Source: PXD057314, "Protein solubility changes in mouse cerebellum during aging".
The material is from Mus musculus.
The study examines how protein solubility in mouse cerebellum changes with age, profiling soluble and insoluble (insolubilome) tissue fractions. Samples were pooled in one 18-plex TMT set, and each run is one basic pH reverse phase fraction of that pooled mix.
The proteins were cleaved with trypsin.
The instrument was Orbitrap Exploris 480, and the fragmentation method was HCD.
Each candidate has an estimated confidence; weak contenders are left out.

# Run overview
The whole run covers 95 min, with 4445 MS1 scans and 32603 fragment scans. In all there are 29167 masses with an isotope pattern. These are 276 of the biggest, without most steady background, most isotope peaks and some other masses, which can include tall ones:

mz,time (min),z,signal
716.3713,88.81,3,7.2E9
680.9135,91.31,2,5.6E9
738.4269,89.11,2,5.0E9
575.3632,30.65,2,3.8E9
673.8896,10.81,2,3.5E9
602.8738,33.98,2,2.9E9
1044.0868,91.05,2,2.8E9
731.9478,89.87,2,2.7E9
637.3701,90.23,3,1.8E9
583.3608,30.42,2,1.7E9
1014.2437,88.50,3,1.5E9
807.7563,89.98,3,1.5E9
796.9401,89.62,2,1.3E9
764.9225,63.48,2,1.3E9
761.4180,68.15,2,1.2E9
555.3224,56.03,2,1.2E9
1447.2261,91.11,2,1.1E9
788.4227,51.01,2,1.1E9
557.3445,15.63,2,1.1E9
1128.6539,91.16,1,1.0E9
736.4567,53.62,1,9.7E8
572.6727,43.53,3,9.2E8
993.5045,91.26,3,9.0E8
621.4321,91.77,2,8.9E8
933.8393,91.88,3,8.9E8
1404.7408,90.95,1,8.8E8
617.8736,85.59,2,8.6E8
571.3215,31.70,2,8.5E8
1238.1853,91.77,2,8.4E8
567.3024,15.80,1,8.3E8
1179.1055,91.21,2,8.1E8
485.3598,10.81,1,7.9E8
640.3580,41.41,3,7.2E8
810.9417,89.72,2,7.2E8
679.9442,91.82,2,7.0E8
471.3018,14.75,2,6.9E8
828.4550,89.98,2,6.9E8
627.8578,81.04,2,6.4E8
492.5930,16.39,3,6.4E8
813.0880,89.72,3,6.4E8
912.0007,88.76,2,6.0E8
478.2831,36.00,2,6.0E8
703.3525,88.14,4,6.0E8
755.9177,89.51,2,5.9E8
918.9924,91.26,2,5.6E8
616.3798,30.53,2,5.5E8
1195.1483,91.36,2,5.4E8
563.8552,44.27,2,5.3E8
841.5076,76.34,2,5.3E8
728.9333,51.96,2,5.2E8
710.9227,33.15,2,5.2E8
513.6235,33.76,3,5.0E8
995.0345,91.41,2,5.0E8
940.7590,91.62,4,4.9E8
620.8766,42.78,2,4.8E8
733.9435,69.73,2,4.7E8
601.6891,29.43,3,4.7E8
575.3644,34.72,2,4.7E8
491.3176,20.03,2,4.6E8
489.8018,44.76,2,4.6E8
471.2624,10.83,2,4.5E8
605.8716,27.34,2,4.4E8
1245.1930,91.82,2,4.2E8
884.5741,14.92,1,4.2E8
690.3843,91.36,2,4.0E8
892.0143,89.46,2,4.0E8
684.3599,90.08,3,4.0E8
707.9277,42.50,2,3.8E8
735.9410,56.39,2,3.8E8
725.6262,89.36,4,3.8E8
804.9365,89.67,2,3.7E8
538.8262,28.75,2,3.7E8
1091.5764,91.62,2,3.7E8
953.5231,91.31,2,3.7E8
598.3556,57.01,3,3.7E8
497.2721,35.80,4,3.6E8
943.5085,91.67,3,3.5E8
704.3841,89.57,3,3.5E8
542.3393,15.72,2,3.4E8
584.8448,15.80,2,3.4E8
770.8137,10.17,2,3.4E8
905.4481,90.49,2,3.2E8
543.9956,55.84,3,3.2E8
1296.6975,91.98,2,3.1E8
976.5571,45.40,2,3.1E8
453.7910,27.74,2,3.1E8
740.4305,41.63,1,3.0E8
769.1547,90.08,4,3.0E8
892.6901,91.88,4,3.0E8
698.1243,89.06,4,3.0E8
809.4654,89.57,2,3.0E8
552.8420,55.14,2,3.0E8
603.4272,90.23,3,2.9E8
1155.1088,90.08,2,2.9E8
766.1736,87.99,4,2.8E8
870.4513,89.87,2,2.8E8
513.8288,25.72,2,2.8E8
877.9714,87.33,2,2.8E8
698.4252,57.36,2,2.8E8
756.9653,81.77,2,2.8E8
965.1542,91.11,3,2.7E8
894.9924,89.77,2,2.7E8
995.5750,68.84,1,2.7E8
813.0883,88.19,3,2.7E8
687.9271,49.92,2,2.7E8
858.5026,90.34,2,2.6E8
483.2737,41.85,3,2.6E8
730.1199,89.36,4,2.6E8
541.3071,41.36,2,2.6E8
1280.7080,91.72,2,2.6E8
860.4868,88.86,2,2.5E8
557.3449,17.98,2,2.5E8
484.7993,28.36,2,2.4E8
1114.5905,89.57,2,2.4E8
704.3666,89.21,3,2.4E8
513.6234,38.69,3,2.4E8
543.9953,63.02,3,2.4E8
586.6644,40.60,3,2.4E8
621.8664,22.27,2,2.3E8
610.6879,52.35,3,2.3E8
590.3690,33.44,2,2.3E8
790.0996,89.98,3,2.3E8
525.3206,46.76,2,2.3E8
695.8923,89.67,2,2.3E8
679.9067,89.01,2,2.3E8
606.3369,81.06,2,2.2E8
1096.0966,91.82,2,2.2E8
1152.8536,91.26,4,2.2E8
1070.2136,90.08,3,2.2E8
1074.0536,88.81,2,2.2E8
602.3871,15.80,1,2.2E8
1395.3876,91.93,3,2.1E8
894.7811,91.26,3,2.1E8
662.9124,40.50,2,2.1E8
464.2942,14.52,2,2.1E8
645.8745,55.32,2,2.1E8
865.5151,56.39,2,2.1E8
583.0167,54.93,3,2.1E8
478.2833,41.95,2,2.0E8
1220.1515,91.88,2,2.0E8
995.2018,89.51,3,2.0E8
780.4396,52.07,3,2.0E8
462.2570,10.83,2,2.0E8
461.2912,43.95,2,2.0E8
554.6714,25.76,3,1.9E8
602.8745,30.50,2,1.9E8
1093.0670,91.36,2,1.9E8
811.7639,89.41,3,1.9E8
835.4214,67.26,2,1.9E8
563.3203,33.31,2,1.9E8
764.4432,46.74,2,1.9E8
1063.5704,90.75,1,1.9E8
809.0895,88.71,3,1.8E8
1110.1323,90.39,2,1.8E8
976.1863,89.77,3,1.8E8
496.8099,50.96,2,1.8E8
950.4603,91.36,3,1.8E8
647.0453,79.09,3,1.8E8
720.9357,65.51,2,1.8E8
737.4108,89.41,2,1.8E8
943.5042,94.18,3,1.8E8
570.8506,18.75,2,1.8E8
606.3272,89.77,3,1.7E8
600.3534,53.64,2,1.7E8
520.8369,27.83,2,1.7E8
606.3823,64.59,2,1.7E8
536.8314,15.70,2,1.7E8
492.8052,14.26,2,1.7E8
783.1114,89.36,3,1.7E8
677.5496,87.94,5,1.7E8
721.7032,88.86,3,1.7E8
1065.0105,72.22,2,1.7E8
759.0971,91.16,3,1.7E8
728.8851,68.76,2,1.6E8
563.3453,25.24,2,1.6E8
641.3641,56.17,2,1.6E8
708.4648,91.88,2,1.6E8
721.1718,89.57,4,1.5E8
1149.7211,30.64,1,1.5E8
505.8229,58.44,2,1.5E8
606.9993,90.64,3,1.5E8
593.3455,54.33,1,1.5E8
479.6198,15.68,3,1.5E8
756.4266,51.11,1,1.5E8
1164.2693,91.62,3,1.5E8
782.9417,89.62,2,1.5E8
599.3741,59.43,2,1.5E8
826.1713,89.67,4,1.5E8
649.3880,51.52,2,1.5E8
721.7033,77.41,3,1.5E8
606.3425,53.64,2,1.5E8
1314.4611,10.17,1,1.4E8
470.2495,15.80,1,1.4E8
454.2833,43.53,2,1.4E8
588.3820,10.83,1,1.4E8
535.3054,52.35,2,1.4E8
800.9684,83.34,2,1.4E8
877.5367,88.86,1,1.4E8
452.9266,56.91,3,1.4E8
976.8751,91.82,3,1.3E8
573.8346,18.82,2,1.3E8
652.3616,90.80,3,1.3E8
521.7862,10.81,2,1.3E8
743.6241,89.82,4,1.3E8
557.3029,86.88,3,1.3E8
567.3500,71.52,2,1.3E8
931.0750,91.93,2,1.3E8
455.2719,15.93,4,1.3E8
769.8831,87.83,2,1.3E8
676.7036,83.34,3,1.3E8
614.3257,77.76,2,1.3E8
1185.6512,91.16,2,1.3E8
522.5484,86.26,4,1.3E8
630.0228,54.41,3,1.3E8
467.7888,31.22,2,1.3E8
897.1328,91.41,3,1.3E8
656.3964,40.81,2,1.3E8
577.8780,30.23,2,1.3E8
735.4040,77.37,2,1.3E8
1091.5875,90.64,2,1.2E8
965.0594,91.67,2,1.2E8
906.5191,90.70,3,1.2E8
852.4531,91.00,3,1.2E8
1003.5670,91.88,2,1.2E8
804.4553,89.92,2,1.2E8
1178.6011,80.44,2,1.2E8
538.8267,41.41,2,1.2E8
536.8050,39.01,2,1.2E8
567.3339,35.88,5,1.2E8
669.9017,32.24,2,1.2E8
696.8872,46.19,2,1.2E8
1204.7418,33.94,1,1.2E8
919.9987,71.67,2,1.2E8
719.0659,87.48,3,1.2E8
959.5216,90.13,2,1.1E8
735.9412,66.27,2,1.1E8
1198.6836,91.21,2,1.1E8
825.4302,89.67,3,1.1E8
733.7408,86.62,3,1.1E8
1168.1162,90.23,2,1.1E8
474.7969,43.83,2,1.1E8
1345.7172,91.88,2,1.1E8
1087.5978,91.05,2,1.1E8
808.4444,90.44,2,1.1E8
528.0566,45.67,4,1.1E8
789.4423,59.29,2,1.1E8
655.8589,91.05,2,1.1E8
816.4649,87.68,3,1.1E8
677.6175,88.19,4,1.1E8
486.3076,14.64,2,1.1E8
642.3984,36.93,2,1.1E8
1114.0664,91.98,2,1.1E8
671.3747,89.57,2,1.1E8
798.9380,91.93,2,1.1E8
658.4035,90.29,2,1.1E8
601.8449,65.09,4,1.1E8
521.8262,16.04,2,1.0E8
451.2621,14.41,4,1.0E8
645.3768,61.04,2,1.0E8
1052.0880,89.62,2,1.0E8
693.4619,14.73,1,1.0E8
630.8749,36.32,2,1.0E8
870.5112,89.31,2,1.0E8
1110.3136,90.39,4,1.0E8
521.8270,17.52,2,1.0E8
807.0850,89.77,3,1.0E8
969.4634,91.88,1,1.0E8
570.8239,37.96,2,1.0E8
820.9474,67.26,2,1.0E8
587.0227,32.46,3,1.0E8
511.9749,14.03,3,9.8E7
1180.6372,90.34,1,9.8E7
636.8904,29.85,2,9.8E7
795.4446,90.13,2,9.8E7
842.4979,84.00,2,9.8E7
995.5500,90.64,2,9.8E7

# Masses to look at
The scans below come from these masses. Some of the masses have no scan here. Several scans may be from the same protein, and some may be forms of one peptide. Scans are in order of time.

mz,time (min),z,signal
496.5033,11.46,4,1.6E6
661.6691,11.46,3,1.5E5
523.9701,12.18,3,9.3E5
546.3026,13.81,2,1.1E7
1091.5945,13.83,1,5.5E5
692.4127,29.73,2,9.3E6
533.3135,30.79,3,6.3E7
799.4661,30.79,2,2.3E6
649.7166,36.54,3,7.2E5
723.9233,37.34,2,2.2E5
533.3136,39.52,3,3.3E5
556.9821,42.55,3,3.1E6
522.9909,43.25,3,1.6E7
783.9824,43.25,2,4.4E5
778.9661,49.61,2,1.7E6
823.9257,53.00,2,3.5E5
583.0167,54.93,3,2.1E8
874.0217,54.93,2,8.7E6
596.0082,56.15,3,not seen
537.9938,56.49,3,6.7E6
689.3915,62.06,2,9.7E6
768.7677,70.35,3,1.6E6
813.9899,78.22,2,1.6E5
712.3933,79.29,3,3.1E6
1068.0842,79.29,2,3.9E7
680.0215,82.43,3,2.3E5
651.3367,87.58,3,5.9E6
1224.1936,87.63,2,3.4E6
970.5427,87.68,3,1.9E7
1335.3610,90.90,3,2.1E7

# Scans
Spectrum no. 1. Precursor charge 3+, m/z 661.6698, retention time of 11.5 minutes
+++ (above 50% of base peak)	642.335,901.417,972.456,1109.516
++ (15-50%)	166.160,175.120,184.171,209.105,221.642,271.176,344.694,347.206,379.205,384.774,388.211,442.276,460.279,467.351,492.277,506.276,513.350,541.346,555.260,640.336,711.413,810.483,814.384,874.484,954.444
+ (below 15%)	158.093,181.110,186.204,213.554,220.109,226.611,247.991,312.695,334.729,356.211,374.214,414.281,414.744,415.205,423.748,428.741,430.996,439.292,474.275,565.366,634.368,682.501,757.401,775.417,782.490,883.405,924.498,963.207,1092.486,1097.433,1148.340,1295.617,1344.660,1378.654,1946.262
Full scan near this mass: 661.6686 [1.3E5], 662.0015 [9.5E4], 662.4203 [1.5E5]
Interpreted peaks: 175.120 y1; 347.206 y3; 642.335 y6; 814.384 y8; 901.417 y9; 972.456 y10; 1109.516 y11; 555.260 y11^2+; 1295.617 y13; 442.276 b1; 221.642 b1^2+; 541.346 b2; 271.176 b2^2+; 344.694 b3^2+; 775.417 b4; 388.211 b4^2+; 874.484 b5; 506.276 b6^2+; 158.093 y1-NH3; 883.405 y9-H2O; 954.444 y10-H2O; 1092.486 y11-NH3; 1378.654 y14-CH4SO; 711.413 b4-CH4SO; 757.401 b4-H2O; 379.205 b4-H2O^2+; 810.483 b5-CH4SO; 428.741 b5-H2O^2+; 414.281 a1; 513.350 a2; 640.336 precursor-CH4SO^3+; 181.110 internal HA-CO; 209.105 internal HA
Top hit: [+304.2071]-HVM[+15.9949]SVHASGDASHTAR (prob. 0.99)
From: Band 4.1-like protein 3 (Epb41l3, Q9WV92)

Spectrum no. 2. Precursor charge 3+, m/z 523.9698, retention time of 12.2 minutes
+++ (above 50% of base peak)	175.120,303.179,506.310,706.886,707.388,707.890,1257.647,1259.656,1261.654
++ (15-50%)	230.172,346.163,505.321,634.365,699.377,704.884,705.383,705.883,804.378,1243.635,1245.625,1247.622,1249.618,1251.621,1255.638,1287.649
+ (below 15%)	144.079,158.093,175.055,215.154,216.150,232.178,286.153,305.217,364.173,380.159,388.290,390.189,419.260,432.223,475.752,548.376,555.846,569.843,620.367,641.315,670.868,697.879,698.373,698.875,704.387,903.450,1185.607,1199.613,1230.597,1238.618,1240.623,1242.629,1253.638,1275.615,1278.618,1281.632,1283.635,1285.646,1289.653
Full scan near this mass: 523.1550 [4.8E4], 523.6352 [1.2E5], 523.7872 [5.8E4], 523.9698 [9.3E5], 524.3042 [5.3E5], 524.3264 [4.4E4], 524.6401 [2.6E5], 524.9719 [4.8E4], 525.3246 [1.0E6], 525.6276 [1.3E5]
Interpreted peaks: 175.120 y1; 303.179 y2; 432.223 y3; 419.260 b1; 505.321 b4^2+; 569.843 b5^2+; 634.365 b6^2+; 158.093 y1-NH3; 286.153 y2-NH3; 305.217 whole tag
Top hit: [+304.2071]-NTGK[+304.2071]EEQR (prob. 0.98)
From: Ribonucleoside-diphosphate reductase large subunit (Rrm1, P07742)

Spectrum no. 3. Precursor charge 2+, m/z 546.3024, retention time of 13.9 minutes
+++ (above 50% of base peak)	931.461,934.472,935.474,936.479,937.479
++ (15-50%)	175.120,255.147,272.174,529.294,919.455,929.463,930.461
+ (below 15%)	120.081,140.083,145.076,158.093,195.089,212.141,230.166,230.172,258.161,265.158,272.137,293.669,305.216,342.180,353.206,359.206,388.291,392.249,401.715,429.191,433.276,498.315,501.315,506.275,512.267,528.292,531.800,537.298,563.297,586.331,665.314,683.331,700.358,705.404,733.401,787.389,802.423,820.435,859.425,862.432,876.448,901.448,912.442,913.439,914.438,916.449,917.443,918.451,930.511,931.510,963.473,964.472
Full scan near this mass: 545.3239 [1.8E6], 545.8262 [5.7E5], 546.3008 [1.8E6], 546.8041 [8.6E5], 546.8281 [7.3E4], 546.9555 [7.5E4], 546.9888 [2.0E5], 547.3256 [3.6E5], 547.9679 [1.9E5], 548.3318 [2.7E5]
Interpreted peaks: 175.120 y1; 272.174 y2; 359.206 y3; 506.275 y4; 563.297 y5; 700.358 y6; 392.249 b1; 586.331 b3; 733.401 b4; 820.435 b5; 158.093 y1-NH3; 255.147 y2-NH3; 342.180 y3-NH3; 683.331 y6-NH3; 802.423 b5-H2O; 401.715 b5-H2O^2+; 501.315 a2; 705.404 a4; 537.298 precursor-H2O^2+; 429.191 internal HGFS; 120.081 immonium F; 305.216 whole tag
Top hit: [+304.2071]-SHGFSPR (prob. 0.99)
From: Tyrosine-protein phosphatase non-receptor type substrate 1 (Sirpa, P97797) (or a close relative)

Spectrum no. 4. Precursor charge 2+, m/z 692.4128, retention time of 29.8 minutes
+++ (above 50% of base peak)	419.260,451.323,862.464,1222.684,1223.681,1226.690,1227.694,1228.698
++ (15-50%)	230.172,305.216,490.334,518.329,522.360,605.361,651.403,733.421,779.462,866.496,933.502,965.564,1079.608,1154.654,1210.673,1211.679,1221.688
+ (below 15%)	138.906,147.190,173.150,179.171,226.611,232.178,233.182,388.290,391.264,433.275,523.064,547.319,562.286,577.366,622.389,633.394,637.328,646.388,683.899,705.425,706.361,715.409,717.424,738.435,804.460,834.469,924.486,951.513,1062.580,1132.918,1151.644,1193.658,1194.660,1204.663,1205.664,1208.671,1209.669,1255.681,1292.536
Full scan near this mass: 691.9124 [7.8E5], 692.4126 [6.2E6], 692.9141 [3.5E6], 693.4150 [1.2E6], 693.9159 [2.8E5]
Interpreted peaks: 451.323 y1; 522.360 y2; 651.403 y3; 779.462 y4; 866.496 y5; 965.564 y6; 419.260 b1; 518.329 b2; 605.361 b3; 733.421 b4; 862.464 b5; 933.502 b6; 633.394 y3-H2O; 715.409 b4-H2O; 391.264 a1; 490.334 a2; 577.366 a3; 705.425 a4; 834.469 a5; 683.899 precursor-NH3^2+; 305.216 whole tag
Top hit: [+304.2071]-NVSQEAK[+304.2071] (prob. 0.99)
From: Ribosomal protein S6 kinase alpha-5 (Rps6ka5, Q8C050)
Another precursor seems to contribute: [+304.2071]-QNVASEK[+304.2071] (2+, m/z 692.41): 547.319 b2; 646.388 b3; 717.424 b4; 738.435 y4; 804.460 b5

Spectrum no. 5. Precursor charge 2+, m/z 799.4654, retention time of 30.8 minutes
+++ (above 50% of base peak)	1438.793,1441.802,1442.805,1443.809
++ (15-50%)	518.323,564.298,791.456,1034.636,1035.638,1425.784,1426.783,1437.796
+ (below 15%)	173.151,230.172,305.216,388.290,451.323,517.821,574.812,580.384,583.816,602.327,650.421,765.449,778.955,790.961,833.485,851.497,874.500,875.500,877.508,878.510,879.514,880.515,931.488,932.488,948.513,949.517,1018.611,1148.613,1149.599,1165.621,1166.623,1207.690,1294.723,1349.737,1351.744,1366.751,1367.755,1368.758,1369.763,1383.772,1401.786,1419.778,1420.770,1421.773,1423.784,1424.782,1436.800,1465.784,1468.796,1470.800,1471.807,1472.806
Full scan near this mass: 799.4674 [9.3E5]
Interpreted peaks: 451.323 y1; 650.421 y3; 765.449 y4; 1034.636 y6; 517.821 y6^2+; 564.298 b3; 833.485 b5; 948.513 b6; 931.488 b6-NH3; 305.216 whole tag
Top hit: [+304.2071]-SGDLRDAQK[+304.2071] (prob. 0.90)
From: Solute carrier family 12 member 4 (Slc12a4, Q9JIS8) (or a close relative)

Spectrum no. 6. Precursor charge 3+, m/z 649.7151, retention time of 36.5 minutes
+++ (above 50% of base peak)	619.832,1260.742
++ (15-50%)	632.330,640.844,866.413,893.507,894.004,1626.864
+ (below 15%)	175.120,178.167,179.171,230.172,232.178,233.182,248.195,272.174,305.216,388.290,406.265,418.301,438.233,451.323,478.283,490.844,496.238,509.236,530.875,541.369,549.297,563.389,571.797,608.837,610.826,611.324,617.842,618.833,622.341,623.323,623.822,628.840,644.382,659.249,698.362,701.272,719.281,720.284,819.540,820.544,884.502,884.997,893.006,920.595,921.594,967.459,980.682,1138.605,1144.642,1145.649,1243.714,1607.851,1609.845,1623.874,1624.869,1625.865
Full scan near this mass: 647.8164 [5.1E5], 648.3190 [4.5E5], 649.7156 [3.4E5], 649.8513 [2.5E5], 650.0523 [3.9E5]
Interpreted peaks: 451.323 y1; 980.682 y3; 490.844 y3^2+; 541.369 y4^2+; 406.265 b1; 622.341 b3; 866.413 b5; 967.459 b6; 305.216 whole tag
Top hit: [+304.2071]-TSEEDTPK[+304.2071]K[+304.2071] (prob. 0.65); alternatively something unlisted (prob. 0.35)
From: Inhibitor of growth protein 5 (Ing5, Q9D8Y8), if the peptide is right

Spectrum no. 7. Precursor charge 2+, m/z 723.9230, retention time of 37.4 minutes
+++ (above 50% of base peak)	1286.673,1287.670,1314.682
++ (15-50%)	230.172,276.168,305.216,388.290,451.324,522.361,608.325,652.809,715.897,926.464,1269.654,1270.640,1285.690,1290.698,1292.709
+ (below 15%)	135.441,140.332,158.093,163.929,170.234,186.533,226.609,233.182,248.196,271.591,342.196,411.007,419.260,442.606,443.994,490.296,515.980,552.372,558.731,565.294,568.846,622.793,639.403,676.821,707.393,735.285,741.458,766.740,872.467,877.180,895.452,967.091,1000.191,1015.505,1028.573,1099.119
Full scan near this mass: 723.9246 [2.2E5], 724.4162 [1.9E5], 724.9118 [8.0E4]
Interpreted peaks: 451.324 y1; 552.372 y2; 639.403 y3; 608.325 b3; 707.393 b4; 305.216 whole tag
Top hit: [+304.2071]-TSDVTSTK[+304.2071] (prob. 0.80); alternatively something unlisted (prob. 0.20)
From: Probable ATP-dependent RNA helicase DDX6 (Ddx6, P54823), if the peptide is right

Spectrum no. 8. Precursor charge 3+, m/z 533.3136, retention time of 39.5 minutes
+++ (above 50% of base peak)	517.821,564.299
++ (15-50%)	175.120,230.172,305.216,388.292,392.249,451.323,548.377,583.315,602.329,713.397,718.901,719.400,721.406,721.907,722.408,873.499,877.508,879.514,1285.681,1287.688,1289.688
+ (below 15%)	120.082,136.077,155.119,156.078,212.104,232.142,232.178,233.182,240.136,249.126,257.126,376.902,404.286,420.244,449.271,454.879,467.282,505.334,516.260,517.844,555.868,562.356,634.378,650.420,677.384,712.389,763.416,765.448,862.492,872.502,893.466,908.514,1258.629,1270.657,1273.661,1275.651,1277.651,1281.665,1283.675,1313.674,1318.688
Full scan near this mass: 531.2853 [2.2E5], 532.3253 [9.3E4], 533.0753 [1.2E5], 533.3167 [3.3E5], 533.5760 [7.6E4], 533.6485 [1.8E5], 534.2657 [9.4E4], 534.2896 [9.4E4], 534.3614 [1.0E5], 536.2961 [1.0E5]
The same neutral mass as scan 5, at another charge, but 9 min later. Shared peaks include scan 5's b3, y1, y3, y4 and y6^2+.
Interpreted peaks: 451.323 y1; 650.420 y3; 765.448 y4; 517.821 y6^2+; 392.249 b1; 449.271 b2; 564.299 b3; 677.384 b4; 562.356 y2-NH3; 305.216 whole tag
Top hit: [+304.2071]-SGDLRDAQK[+304.2071] (prob. 0.99)
From: Solute carrier family 12 member 4 (Slc12a4, Q9JIS8) (or a close relative)

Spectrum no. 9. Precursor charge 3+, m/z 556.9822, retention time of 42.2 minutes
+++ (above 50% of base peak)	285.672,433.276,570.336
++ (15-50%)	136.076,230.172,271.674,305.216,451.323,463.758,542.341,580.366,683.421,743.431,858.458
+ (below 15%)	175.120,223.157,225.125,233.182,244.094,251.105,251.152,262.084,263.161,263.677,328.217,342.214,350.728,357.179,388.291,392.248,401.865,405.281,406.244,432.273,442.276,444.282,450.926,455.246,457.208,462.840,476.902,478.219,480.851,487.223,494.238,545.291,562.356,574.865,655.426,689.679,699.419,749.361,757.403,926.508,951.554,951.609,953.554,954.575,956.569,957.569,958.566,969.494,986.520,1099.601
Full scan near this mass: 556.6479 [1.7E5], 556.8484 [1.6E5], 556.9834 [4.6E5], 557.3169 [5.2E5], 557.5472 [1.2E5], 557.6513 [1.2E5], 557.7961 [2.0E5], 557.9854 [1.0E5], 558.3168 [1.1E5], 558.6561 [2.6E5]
Interpreted peaks: 451.323 y1; 580.366 y2; 743.431 y3; 858.458 y4; 986.520 y5; 1099.601 y6; 433.276 b1; 570.336 b2; 285.672 b2^2+; 683.421 b3; 342.214 b3^2+; 406.244 b4^2+; 926.508 b5; 463.758 b5^2+; 545.291 b6^2+; 562.356 y2-H2O; 969.494 y5-NH3; 455.246 b5-NH3^2+; 405.281 a1; 542.341 a2; 655.426 a3; 223.157 internal HL-CO; 244.094 internal QD; 251.152 internal HL; 357.179 internal LQD; 494.238 internal HLQD; 136.076 immonium Y; 305.216 whole tag
Top hit: [+304.2071]-QHLQDYEK[+304.2071] (prob. 0.99)
From: Protein phosphatase 1L (Ppm1l, Q8BHN0)

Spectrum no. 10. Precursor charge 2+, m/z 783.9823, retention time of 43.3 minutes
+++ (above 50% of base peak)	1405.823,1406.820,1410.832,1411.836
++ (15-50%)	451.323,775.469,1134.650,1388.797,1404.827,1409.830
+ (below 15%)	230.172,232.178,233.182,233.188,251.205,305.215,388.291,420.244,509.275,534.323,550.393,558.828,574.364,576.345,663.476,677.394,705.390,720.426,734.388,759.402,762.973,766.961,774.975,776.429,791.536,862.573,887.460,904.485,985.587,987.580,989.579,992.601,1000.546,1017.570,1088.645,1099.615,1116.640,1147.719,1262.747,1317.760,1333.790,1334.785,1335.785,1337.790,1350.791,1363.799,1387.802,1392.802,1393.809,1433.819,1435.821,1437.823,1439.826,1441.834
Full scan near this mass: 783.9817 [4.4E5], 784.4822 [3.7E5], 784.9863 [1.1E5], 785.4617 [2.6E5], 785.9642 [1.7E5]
Interpreted peaks: 451.323 y1; 550.393 y2; 663.476 y3; 791.536 y4; 862.573 y5; 1147.719 y7; 574.364 y7^2+; 420.244 b1; 576.345 b2; 705.390 b3; 776.429 b4; 904.485 b5; 1017.570 b6; 1116.640 b7; 558.828 b7^2+; 759.402 b4-NH3; 887.460 b5-NH3; 1000.546 b6-NH3; 1099.615 b7-NH3; 677.394 a3; 989.579 a6; 1088.645 a7; 774.975 precursor-H2O^2+; 775.469 precursor-NH3^2+; 305.215 whole tag
Top hit: [+304.2071]-DREAQLVK[+304.2071] (prob. 0.99)
From: Solute carrier family 12 member 4 (Slc12a4, Q9JIS8) (or a close relative)

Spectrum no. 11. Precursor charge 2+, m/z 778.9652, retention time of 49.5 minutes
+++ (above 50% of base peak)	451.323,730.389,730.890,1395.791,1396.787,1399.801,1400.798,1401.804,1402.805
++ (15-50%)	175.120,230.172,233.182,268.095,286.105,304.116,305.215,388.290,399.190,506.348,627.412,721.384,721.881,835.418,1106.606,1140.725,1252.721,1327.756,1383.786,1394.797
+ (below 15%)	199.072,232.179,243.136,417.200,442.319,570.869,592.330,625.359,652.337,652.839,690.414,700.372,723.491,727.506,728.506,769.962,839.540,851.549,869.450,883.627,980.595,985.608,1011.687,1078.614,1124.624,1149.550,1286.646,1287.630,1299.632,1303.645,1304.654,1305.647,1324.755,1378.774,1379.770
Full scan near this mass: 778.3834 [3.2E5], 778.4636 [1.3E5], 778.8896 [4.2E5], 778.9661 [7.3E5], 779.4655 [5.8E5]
Interpreted peaks: 451.323 y1; 883.627 y2; 1011.687 y3; 1140.725 y4; 570.869 y4^2+; 627.412 y5^2+; 304.116 b3; 417.200 b4; 1106.606 b7; 199.072 b2-H2O; 286.105 b3-H2O; 399.190 b4-H2O; 1078.614 a7; 769.962 precursor-H2O^2+; 305.215 whole tag
Top hit: [+42.0106]-SSSIEQK[+304.2071]K[+304.2071] (prob. 0.90)
From: PHD finger protein 6 (Phf6, Q9D4J7)

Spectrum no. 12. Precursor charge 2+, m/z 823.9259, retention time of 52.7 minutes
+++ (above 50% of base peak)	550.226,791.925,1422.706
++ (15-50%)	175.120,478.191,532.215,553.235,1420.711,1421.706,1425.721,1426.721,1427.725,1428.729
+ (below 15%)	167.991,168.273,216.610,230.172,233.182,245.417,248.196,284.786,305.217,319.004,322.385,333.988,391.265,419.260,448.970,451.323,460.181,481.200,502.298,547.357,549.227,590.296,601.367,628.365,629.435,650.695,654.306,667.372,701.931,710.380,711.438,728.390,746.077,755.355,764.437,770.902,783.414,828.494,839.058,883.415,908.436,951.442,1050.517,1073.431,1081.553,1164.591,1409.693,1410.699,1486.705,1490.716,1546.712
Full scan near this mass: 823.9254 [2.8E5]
Interpreted peaks: 175.120 y1; 654.306 y5; 755.355 y6; 883.415 y7; 1081.553 y9; 419.260 b1; 764.437 b4; 1164.591 y10-CH4SO; 502.298 b2-CH4SO; 601.367 b3-CH4SO; 828.494 b5-CH4SO; 391.265 a1; 791.925 precursor-CH4SO^2+; 305.217 whole tag
Top hit: [+304.2071]-NM[+15.9949]VVQTNMYAR (prob. 0.90)
From: PiggyBac transposable element-derived protein 5 (Pgbd5, D3YZI9)

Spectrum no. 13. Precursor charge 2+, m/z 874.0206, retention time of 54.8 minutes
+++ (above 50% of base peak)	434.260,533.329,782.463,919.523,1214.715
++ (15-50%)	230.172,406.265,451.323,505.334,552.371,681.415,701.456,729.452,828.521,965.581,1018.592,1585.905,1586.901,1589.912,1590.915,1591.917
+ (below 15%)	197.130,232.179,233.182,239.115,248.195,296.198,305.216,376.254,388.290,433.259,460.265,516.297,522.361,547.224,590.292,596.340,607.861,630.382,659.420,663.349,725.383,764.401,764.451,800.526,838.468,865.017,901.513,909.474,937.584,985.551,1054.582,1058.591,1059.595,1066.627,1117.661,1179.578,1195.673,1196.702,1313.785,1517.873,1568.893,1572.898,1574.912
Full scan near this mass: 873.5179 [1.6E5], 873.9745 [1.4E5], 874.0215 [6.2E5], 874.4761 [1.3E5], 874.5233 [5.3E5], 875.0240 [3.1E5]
Interpreted peaks: 451.323 y1; 552.371 y2; 681.415 y3; 782.463 y4; 919.523 y5; 460.265 y5^2+; 1018.592 y6; 1117.661 y7; 1214.715 y8; 607.861 y8^2+; 1313.785 y9; 434.260 b1; 533.329 b2; 630.382 b3; 729.452 b4; 828.521 b5; 965.581 b6; 1066.627 b7; 1195.673 b8; 764.451 y4-H2O; 901.513 y5-H2O; 1196.702 y8-H2O; 406.265 a1; 505.334 a2; 701.456 a4; 800.526 a5; 937.584 a6; 865.017 precursor-H2O^2+; 197.130 internal VP; 239.115 internal HT; 296.198 internal VPV; 433.259 internal PVVH; 663.349 internal PVVHTE; 305.216 whole tag
Top hit: [+304.2071]-EVPVVHTETK[+304.2071] (prob. 0.99)
From: Band 4.1-like protein 3 (Epb41l3, Q9WV92)

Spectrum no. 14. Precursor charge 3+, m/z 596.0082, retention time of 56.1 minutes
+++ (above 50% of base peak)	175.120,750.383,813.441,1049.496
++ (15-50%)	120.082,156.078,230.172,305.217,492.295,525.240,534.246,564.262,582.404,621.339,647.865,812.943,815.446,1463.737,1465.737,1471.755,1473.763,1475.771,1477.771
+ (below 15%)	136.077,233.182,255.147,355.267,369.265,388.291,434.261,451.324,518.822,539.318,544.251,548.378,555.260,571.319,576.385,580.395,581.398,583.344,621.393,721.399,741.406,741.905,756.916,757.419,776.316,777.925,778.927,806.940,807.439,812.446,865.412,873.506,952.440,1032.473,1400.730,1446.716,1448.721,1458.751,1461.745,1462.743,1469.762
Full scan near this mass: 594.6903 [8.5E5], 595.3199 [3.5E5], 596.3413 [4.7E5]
Interpreted peaks: 175.120 y1; 492.295 y4; 621.339 y5; 750.383 y6; 865.412 y7; 952.440 y8; 1049.496 y9; 369.265 b1^2+; 518.822 b4^2+; 583.344 b5^2+; 647.865 b6^2+; 721.399 b7^2+; 756.916 b8^2+; 1032.473 y9-NH3; 120.082 immonium F; 305.217 whole tag; 757.419 b8^2+ isotope
Top hit: [+304.2071]-K[+304.2071]PSDEEFAVR (prob. 0.99)
From: Rho guanine nucleotide exchange factor 7 (Arhgef7, Q9ES28)

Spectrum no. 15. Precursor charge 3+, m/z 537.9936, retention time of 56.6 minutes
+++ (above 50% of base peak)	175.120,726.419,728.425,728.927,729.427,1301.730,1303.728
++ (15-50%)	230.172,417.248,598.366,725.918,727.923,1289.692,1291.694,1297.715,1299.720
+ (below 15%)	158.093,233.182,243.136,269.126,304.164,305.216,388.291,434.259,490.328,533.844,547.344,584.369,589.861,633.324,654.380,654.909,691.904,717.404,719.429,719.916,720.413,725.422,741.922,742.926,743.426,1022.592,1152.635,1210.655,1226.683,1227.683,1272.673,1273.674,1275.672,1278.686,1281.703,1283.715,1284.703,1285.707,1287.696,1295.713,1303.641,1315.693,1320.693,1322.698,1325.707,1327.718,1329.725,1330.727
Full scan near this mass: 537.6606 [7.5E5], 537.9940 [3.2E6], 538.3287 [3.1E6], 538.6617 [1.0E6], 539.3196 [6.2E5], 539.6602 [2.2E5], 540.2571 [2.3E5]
Interpreted peaks: 175.120 y1; 304.164 y2; 417.248 y3; 633.324 y5; 589.861 y7^2+; 434.259 b1; 547.344 b2; 490.328 b3^2+; 533.844 b4^2+; 598.366 b5^2+; 654.909 b6^2+; 719.429 b7^2+; 158.093 y1-NH3; 305.216 whole tag
Top hit: [+304.2071]-ELK[+304.2071]SEIER (prob. 0.99)
From: Leucine zipper protein 1 (Luzp1, Q8R4U7)

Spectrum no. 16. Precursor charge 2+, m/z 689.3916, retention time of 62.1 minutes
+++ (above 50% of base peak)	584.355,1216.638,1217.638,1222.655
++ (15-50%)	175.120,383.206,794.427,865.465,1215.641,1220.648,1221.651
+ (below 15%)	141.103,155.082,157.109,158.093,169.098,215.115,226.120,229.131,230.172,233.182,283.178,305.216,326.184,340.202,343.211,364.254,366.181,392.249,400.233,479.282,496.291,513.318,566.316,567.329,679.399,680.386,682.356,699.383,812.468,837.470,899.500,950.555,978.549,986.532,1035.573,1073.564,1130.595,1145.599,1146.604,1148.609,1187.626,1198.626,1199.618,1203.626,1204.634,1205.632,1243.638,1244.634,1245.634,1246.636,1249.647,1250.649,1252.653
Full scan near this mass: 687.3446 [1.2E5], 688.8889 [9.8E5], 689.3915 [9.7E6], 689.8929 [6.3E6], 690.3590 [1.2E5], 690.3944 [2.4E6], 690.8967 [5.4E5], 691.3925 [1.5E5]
Interpreted peaks: 175.120 y1; 343.211 y3; 400.233 y4; 513.318 y5; 584.355 y6; 699.383 y7; 812.468 y8; 899.500 y9; 986.532 y10; 392.249 b1; 479.282 b2; 566.316 b3; 679.399 b4; 794.427 b5; 865.465 b6; 978.549 b7; 1035.573 b8; 157.109 y1-H2O; 158.093 y1-NH3; 229.131 y2-NH3; 326.184 y3-NH3; 383.206 y4-NH3; 496.291 y5-NH3; 567.329 y6-NH3; 682.356 y7-NH3; 364.254 a1; 837.470 a6; 950.555 a7; 680.386 precursor-H2O^2+; 141.103 internal PA-CO; 155.082 internal GP; 169.098 internal PA; 226.120 internal GPA; 305.216 whole tag
Top hit: [+304.2071]-SSSLDALGPAR (prob. 0.99)
From: Uncharacterized protein C1orf198 homolog (Q8C3W1)

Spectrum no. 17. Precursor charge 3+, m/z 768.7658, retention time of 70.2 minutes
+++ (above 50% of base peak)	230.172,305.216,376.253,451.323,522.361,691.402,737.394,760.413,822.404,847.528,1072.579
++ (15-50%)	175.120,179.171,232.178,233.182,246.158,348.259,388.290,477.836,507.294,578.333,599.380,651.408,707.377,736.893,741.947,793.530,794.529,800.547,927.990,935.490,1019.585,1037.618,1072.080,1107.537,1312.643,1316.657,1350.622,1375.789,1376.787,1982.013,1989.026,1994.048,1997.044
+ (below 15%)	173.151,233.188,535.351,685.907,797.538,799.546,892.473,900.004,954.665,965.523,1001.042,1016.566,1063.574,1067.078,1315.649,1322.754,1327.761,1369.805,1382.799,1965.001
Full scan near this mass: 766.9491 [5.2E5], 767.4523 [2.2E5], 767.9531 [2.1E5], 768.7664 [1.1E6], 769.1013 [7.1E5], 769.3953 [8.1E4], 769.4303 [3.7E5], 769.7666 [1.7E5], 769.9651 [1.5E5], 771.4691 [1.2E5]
Interpreted peaks: 451.323 y1; 522.361 y2; 954.665 y3; 477.836 y3^2+; 535.351 y4^2+; 599.380 y5^2+; 1369.805 y7; 741.947 y8^2+; 376.253 b1; 507.294 b2; 578.333 b3; 707.377 b4; 822.404 b5; 935.490 b6; 1107.537 b8; 1350.622 b10; 348.259 a1; 305.216 whole tag
Top hit: [+304.2071]-AMAEDLGDQDK[+304.2071]AK[+304.2071] (prob. 0.99)
From: RNA polymerase-associated protein RTF1 homolog (Rtf1, A2AQ19)

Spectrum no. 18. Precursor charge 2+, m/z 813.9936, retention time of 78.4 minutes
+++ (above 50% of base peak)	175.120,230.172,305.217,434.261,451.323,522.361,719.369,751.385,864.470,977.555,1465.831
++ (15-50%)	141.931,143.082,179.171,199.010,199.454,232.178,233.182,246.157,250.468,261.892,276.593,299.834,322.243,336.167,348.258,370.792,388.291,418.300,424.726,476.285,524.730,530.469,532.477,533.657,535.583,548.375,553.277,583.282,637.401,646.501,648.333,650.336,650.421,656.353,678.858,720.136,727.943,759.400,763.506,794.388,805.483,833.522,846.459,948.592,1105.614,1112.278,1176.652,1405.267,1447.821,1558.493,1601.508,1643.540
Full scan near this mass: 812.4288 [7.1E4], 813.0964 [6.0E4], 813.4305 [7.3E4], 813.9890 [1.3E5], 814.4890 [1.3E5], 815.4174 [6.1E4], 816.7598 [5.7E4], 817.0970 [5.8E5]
Interpreted peaks: 451.323 y1; 522.361 y2; 650.421 y3; 763.506 y4; 434.261 b1; 650.336 b3; 751.385 b4; 864.470 b5; 977.555 b6; 1105.614 b7; 1176.652 b8; 846.459 b5-H2O; 305.217 whole tag
Top hit: [+304.2071]-ESETLLQAK[+304.2071] (prob. 0.90)
From: Centriolin (Cntrl, A2AL36)

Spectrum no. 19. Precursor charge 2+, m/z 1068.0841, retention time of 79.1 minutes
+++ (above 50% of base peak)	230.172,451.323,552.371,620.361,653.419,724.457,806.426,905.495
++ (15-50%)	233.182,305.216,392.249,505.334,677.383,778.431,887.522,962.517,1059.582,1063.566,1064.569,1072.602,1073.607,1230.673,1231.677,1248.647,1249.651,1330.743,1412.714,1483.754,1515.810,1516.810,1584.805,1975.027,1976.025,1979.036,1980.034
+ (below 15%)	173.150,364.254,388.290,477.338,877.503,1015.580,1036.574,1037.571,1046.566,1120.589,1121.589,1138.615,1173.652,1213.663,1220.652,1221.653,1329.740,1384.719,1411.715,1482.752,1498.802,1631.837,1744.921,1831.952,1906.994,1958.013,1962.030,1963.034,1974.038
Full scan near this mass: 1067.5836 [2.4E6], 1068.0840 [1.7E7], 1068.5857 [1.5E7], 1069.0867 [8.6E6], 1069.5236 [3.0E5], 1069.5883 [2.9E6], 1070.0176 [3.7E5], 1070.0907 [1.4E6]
Interpreted peaks: 451.323 y1; 552.371 y2; 653.419 y3; 724.457 y4; 887.522 y5; 1015.580 y6; 1072.602 y7; 1173.652 y8; 1230.673 y9; 1329.740 y10; 1515.810 y12; 392.249 b1; 505.334 b2; 620.361 b3; 677.383 b4; 806.426 b5; 905.495 b6; 962.517 b7; 1063.566 b8; 1120.589 b9; 1248.647 b10; 1411.715 b11; 1482.752 b12; 364.254 a1; 477.338 a2; 778.431 a5; 877.503 a6; 1220.652 a10; 305.216 whole tag; 1064.569 b8 isotope; 1073.607 y7 isotope; 1121.589 b9 isotope; 1221.653 a10 isotope; 1231.677 y9 isotope
Top hit: [+304.2071]-SLDGEVGTGQYATTK[+304.2071] (prob. 0.99)
From: a variant or close relative of Band 4.1-like protein 3 (Epb41l3, Q9WV92)

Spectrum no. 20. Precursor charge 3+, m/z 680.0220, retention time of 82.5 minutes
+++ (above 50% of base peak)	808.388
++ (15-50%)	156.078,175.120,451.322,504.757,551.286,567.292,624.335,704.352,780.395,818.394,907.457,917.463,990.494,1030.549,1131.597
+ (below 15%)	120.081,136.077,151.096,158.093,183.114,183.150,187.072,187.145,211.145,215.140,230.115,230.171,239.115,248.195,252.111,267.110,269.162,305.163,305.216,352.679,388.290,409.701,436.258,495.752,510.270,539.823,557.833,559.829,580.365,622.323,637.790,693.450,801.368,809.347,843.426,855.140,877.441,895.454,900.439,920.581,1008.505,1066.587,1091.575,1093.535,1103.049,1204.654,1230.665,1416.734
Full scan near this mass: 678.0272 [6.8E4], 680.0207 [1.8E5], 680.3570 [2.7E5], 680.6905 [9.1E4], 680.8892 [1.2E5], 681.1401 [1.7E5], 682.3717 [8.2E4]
Interpreted peaks: 175.120 y1; 510.270 y4; 567.292 y5; 704.352 y6; 352.679 y6^2+; 818.394 y7; 409.701 y7^2+; 917.463 y8; 1030.549 y9; 1131.597 y10; 1230.665 y11; 1416.734 y13; 436.258 b1; 551.286 b2; 622.323 b3; 808.388 b5; 907.457 b6; 1008.505 b7; 158.093 y1-NH3; 305.163 y2-NH3; 801.368 y7-NH3; 900.439 y8-NH3; 990.494 b7-H2O; 780.395 a5; 187.072 internal DA; 187.145 internal TL-CO; 215.140 internal TL; 252.111 internal NH; 120.081 immonium F; 305.216 whole tag
Top hit: [+304.2071]-MDAGEVTLVNHGSTFR (prob. 0.99)
From: Sentrin-specific protease 1 (Senp1, P59110)

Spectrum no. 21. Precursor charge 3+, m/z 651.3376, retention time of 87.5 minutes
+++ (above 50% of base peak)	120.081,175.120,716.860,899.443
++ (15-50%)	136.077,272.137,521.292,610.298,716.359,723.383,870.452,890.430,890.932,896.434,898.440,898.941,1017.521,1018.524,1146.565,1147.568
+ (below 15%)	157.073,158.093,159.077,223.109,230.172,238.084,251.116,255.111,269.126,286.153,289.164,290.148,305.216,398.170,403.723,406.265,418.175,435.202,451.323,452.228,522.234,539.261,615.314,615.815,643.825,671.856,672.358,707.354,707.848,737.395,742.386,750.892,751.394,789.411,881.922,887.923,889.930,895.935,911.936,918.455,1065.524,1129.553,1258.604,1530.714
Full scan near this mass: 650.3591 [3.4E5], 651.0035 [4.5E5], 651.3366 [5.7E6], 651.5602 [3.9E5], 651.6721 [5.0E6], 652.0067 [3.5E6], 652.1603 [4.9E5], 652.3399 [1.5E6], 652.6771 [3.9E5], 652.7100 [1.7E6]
Interpreted peaks: 175.120 y1; 289.164 y2; 452.228 y3; 539.261 y4; 610.298 y5; 723.383 y6; 870.452 y7; 1017.521 y8; 1146.565 y9; 716.359 y11^2+; 406.265 b1; 521.292 b2; 403.723 b4^2+; 615.314 b7^2+; 671.856 b8^2+; 750.892 b10^2+; 158.093 y1-NH3; 272.137 y2-NH3; 435.202 y3-NH3; 522.234 y4-NH3; 707.354 y11-H2O^2+; 707.848 y11-NH3^2+; 789.411 b4-NH3; 918.455 b5-NH3; 1065.524 b6-NH3; 159.077 internal AS; 286.153 internal ER; 120.081 immonium F; 136.077 immonium Y; 305.216 whole tag; 615.815 b7^2+ isotope; 672.358 b8^2+ isotope; 751.394 b10^2+ isotope; 1147.568 y9 isotope
Top hit: [+304.2071]-TDEREFFLASYNR (prob. 0.99)
From: Tubulin--tyrosine ligase (Ttl, P38585)

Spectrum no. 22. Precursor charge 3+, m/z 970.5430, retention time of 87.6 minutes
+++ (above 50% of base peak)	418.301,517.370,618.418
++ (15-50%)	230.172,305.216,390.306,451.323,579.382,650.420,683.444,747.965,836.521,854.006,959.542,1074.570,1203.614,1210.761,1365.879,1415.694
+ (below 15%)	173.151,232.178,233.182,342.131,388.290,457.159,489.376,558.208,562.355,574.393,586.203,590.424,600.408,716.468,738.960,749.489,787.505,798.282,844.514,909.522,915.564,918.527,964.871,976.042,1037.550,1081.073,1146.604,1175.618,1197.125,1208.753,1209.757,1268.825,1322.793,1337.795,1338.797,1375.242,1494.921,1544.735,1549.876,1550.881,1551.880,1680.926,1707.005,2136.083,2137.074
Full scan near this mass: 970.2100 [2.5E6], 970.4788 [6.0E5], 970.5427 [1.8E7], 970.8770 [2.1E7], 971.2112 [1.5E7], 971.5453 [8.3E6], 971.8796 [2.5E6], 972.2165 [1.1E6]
Interpreted peaks: 451.323 y1; 579.382 y2; 650.420 y3; 749.489 y4; 836.521 y5; 1268.825 y6; 1365.879 y7; 683.444 y7^2+; 1494.921 y8; 747.965 y8^2+; 1707.005 y10; 854.006 y10^2+; 918.527 y11^2+; 976.042 y12^2+; 1146.604 y15^2+; 1197.125 y16^2+; 418.301 b1; 517.370 b2; 618.418 b3; 844.514 b5; 959.542 b6; 1074.570 b7; 1203.614 b8; 1415.694 b10; 1544.735 b11; 1037.550 b13^2+; 1081.073 b14^2+; 562.355 y2-NH3; 738.960 y8-H2O^2+; 909.522 y11-H2O^2+; 600.408 b3-H2O; 390.306 a1; 489.376 a2; 590.424 a3; 1175.618 a8; 964.871 precursor-NH3^3+; 342.131 internal PED; 457.159 internal PEDD; 586.203 internal PEDDE; 716.468 internal PK[+304.2071]SV; 787.505 internal PK[+304.2071]SVA; 915.564 internal PK[+304.2071]SVAQ; 305.216 whole tag
Top hit: [+304.2071]-LVTPEDDEPDEPK[+304.2071]SVAQK[+304.2071] (prob. 0.99)
From: Protein VAC14 homolog (Vac14, Q80WQ2)

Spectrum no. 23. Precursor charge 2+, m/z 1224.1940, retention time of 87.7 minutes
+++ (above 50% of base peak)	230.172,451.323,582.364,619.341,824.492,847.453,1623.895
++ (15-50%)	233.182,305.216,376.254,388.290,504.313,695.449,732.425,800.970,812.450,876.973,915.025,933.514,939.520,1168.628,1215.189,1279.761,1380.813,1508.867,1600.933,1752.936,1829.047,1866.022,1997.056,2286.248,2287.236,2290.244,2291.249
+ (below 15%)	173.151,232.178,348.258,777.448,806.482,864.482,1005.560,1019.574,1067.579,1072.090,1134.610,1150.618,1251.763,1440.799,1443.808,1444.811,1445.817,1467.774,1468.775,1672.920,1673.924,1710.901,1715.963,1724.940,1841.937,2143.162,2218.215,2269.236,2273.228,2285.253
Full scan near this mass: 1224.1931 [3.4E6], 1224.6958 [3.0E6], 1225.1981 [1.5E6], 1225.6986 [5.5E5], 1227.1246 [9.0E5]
Interpreted peaks: 451.323 y1; 582.364 y2; 695.449 y3; 824.492 y4; 939.520 y5; 1067.579 y6; 1168.628 y7; 1600.933 y8; 800.970 y8^2+; 1715.963 y9; 1829.047 y10; 915.025 y10^2+; 376.254 b1; 504.313 b2; 619.341 b3; 732.425 b4; 847.453 b5; 1279.761 b6; 1380.813 b7; 1508.867 b8; 1623.895 b9; 812.450 b9^2+; 1752.936 b10; 876.973 b10^2+; 1866.022 b11; 933.514 b11^2+; 1997.056 b12; 806.482 y4-H2O; 1150.618 y7-H2O; 348.258 a1; 1251.763 a6; 1724.940 a10; 1215.189 precursor-H2O^2+; 777.448 internal DK[+304.2071]TQ; 305.216 whole tag
Top hit: [+304.2071]-AQDLDK[+304.2071]TQDELMK[+304.2071] (prob. 0.99)
From: Band 4.1-like protein 3 (Epb41l3, Q9WV92)

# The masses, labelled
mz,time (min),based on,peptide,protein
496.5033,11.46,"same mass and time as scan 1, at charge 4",[+304.2071]-HVM[+15.9949]SVHASGDASHTAR,Epb41l3
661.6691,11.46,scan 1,[+304.2071]-HVM[+15.9949]SVHASGDASHTAR,Epb41l3
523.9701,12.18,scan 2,[+304.2071]-NTGK[+304.2071]EEQR,Rrm1
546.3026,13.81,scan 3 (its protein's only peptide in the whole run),[+304.2071]-SHGFSPR,Sirpa (or a close relative) (rests on one peptide)
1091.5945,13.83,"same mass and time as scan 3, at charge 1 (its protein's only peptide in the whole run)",[+304.2071]-SHGFSPR,Sirpa (or a close relative) (rests on one peptide)
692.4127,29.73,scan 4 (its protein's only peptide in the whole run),[+304.2071]-NVSQEAK[+304.2071],Rps6ka5 (rests on one peptide)
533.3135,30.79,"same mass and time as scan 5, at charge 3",[+304.2071]-SGDLRDAQK[+304.2071],Slc12a4 (or a close relative)
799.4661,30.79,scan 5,[+304.2071]-SGDLRDAQK[+304.2071],Slc12a4 (or a close relative)
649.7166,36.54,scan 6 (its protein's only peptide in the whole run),[+304.2071]-TSEEDTPK[+304.2071]K[+304.2071] (uncertain),"Ing5, if the peptide is right (rests on one peptide)"
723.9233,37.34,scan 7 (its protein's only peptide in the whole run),[+304.2071]-TSDVTSTK[+304.2071] (uncertain),"Ddx6, if the peptide is right (rests on one peptide)"
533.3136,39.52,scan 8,[+304.2071]-SGDLRDAQK[+304.2071],Slc12a4 (or a close relative)
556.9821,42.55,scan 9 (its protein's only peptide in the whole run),[+304.2071]-QHLQDYEK[+304.2071],Ppm1l (rests on one peptide)
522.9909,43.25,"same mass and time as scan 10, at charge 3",[+304.2071]-DREAQLVK[+304.2071],Slc12a4 (or a close relative)
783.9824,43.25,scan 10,[+304.2071]-DREAQLVK[+304.2071],Slc12a4 (or a close relative)
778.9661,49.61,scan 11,[+42.0106]-SSSIEQK[+304.2071]K[+304.2071],Phf6
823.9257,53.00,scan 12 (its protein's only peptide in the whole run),[+304.2071]-NM[+15.9949]VVQTNMYAR,Pgbd5 (rests on one peptide)
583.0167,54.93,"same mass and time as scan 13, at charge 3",[+304.2071]-EVPVVHTETK[+304.2071],Epb41l3
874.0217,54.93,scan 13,[+304.2071]-EVPVVHTETK[+304.2071],Epb41l3
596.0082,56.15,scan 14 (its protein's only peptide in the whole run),[+304.2071]-K[+304.2071]PSDEEFAVR,Arhgef7 (rests on one peptide)
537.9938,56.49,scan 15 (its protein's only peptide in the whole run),[+304.2071]-ELK[+304.2071]SEIER,Luzp1 (rests on one peptide)
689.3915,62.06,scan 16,[+304.2071]-SSSLDALGPAR,Uncharacterized protein C1orf198 homolog (Q8C3W1)
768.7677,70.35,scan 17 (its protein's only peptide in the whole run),[+304.2071]-AMAEDLGDQDK[+304.2071]AK[+304.2071],Rtf1 (rests on one peptide)
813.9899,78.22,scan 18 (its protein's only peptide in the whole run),[+304.2071]-ESETLLQAK[+304.2071],Cntrl (rests on one peptide)
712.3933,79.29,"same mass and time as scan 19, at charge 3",[+304.2071]-SLDGEVGTGQYATTK[+304.2071],a variant or close relative of Epb41l3
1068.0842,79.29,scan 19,[+304.2071]-SLDGEVGTGQYATTK[+304.2071],a variant or close relative of Epb41l3
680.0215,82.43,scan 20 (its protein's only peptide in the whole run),[+304.2071]-MDAGEVTLVNHGSTFR,Senp1 (rests on one peptide)
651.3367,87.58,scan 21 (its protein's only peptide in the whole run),[+304.2071]-TDEREFFLASYNR,Ttl (rests on one peptide)
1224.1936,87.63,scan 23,[+304.2071]-AQDLDK[+304.2071]TQDELMK[+304.2071],Epb41l3
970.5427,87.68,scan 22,[+304.2071]-LVTPEDDEPDEPK[+304.2071]SVAQK[+304.2071],Vac14
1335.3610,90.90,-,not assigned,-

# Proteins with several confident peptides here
- Scans 1, 13, 19 and 23: 4 peptides of Band 4.1-like protein 3 (Epb41l3, Q9WV92) or of its close relatives.
- Scans 5, 8 and 10: 2 peptides of Solute carrier family 12 member 4 (Slc12a4, Q9JIS8). These scans cover residues 441-449 and 947-954 of its 1085 residues. Each could also come from a close relative.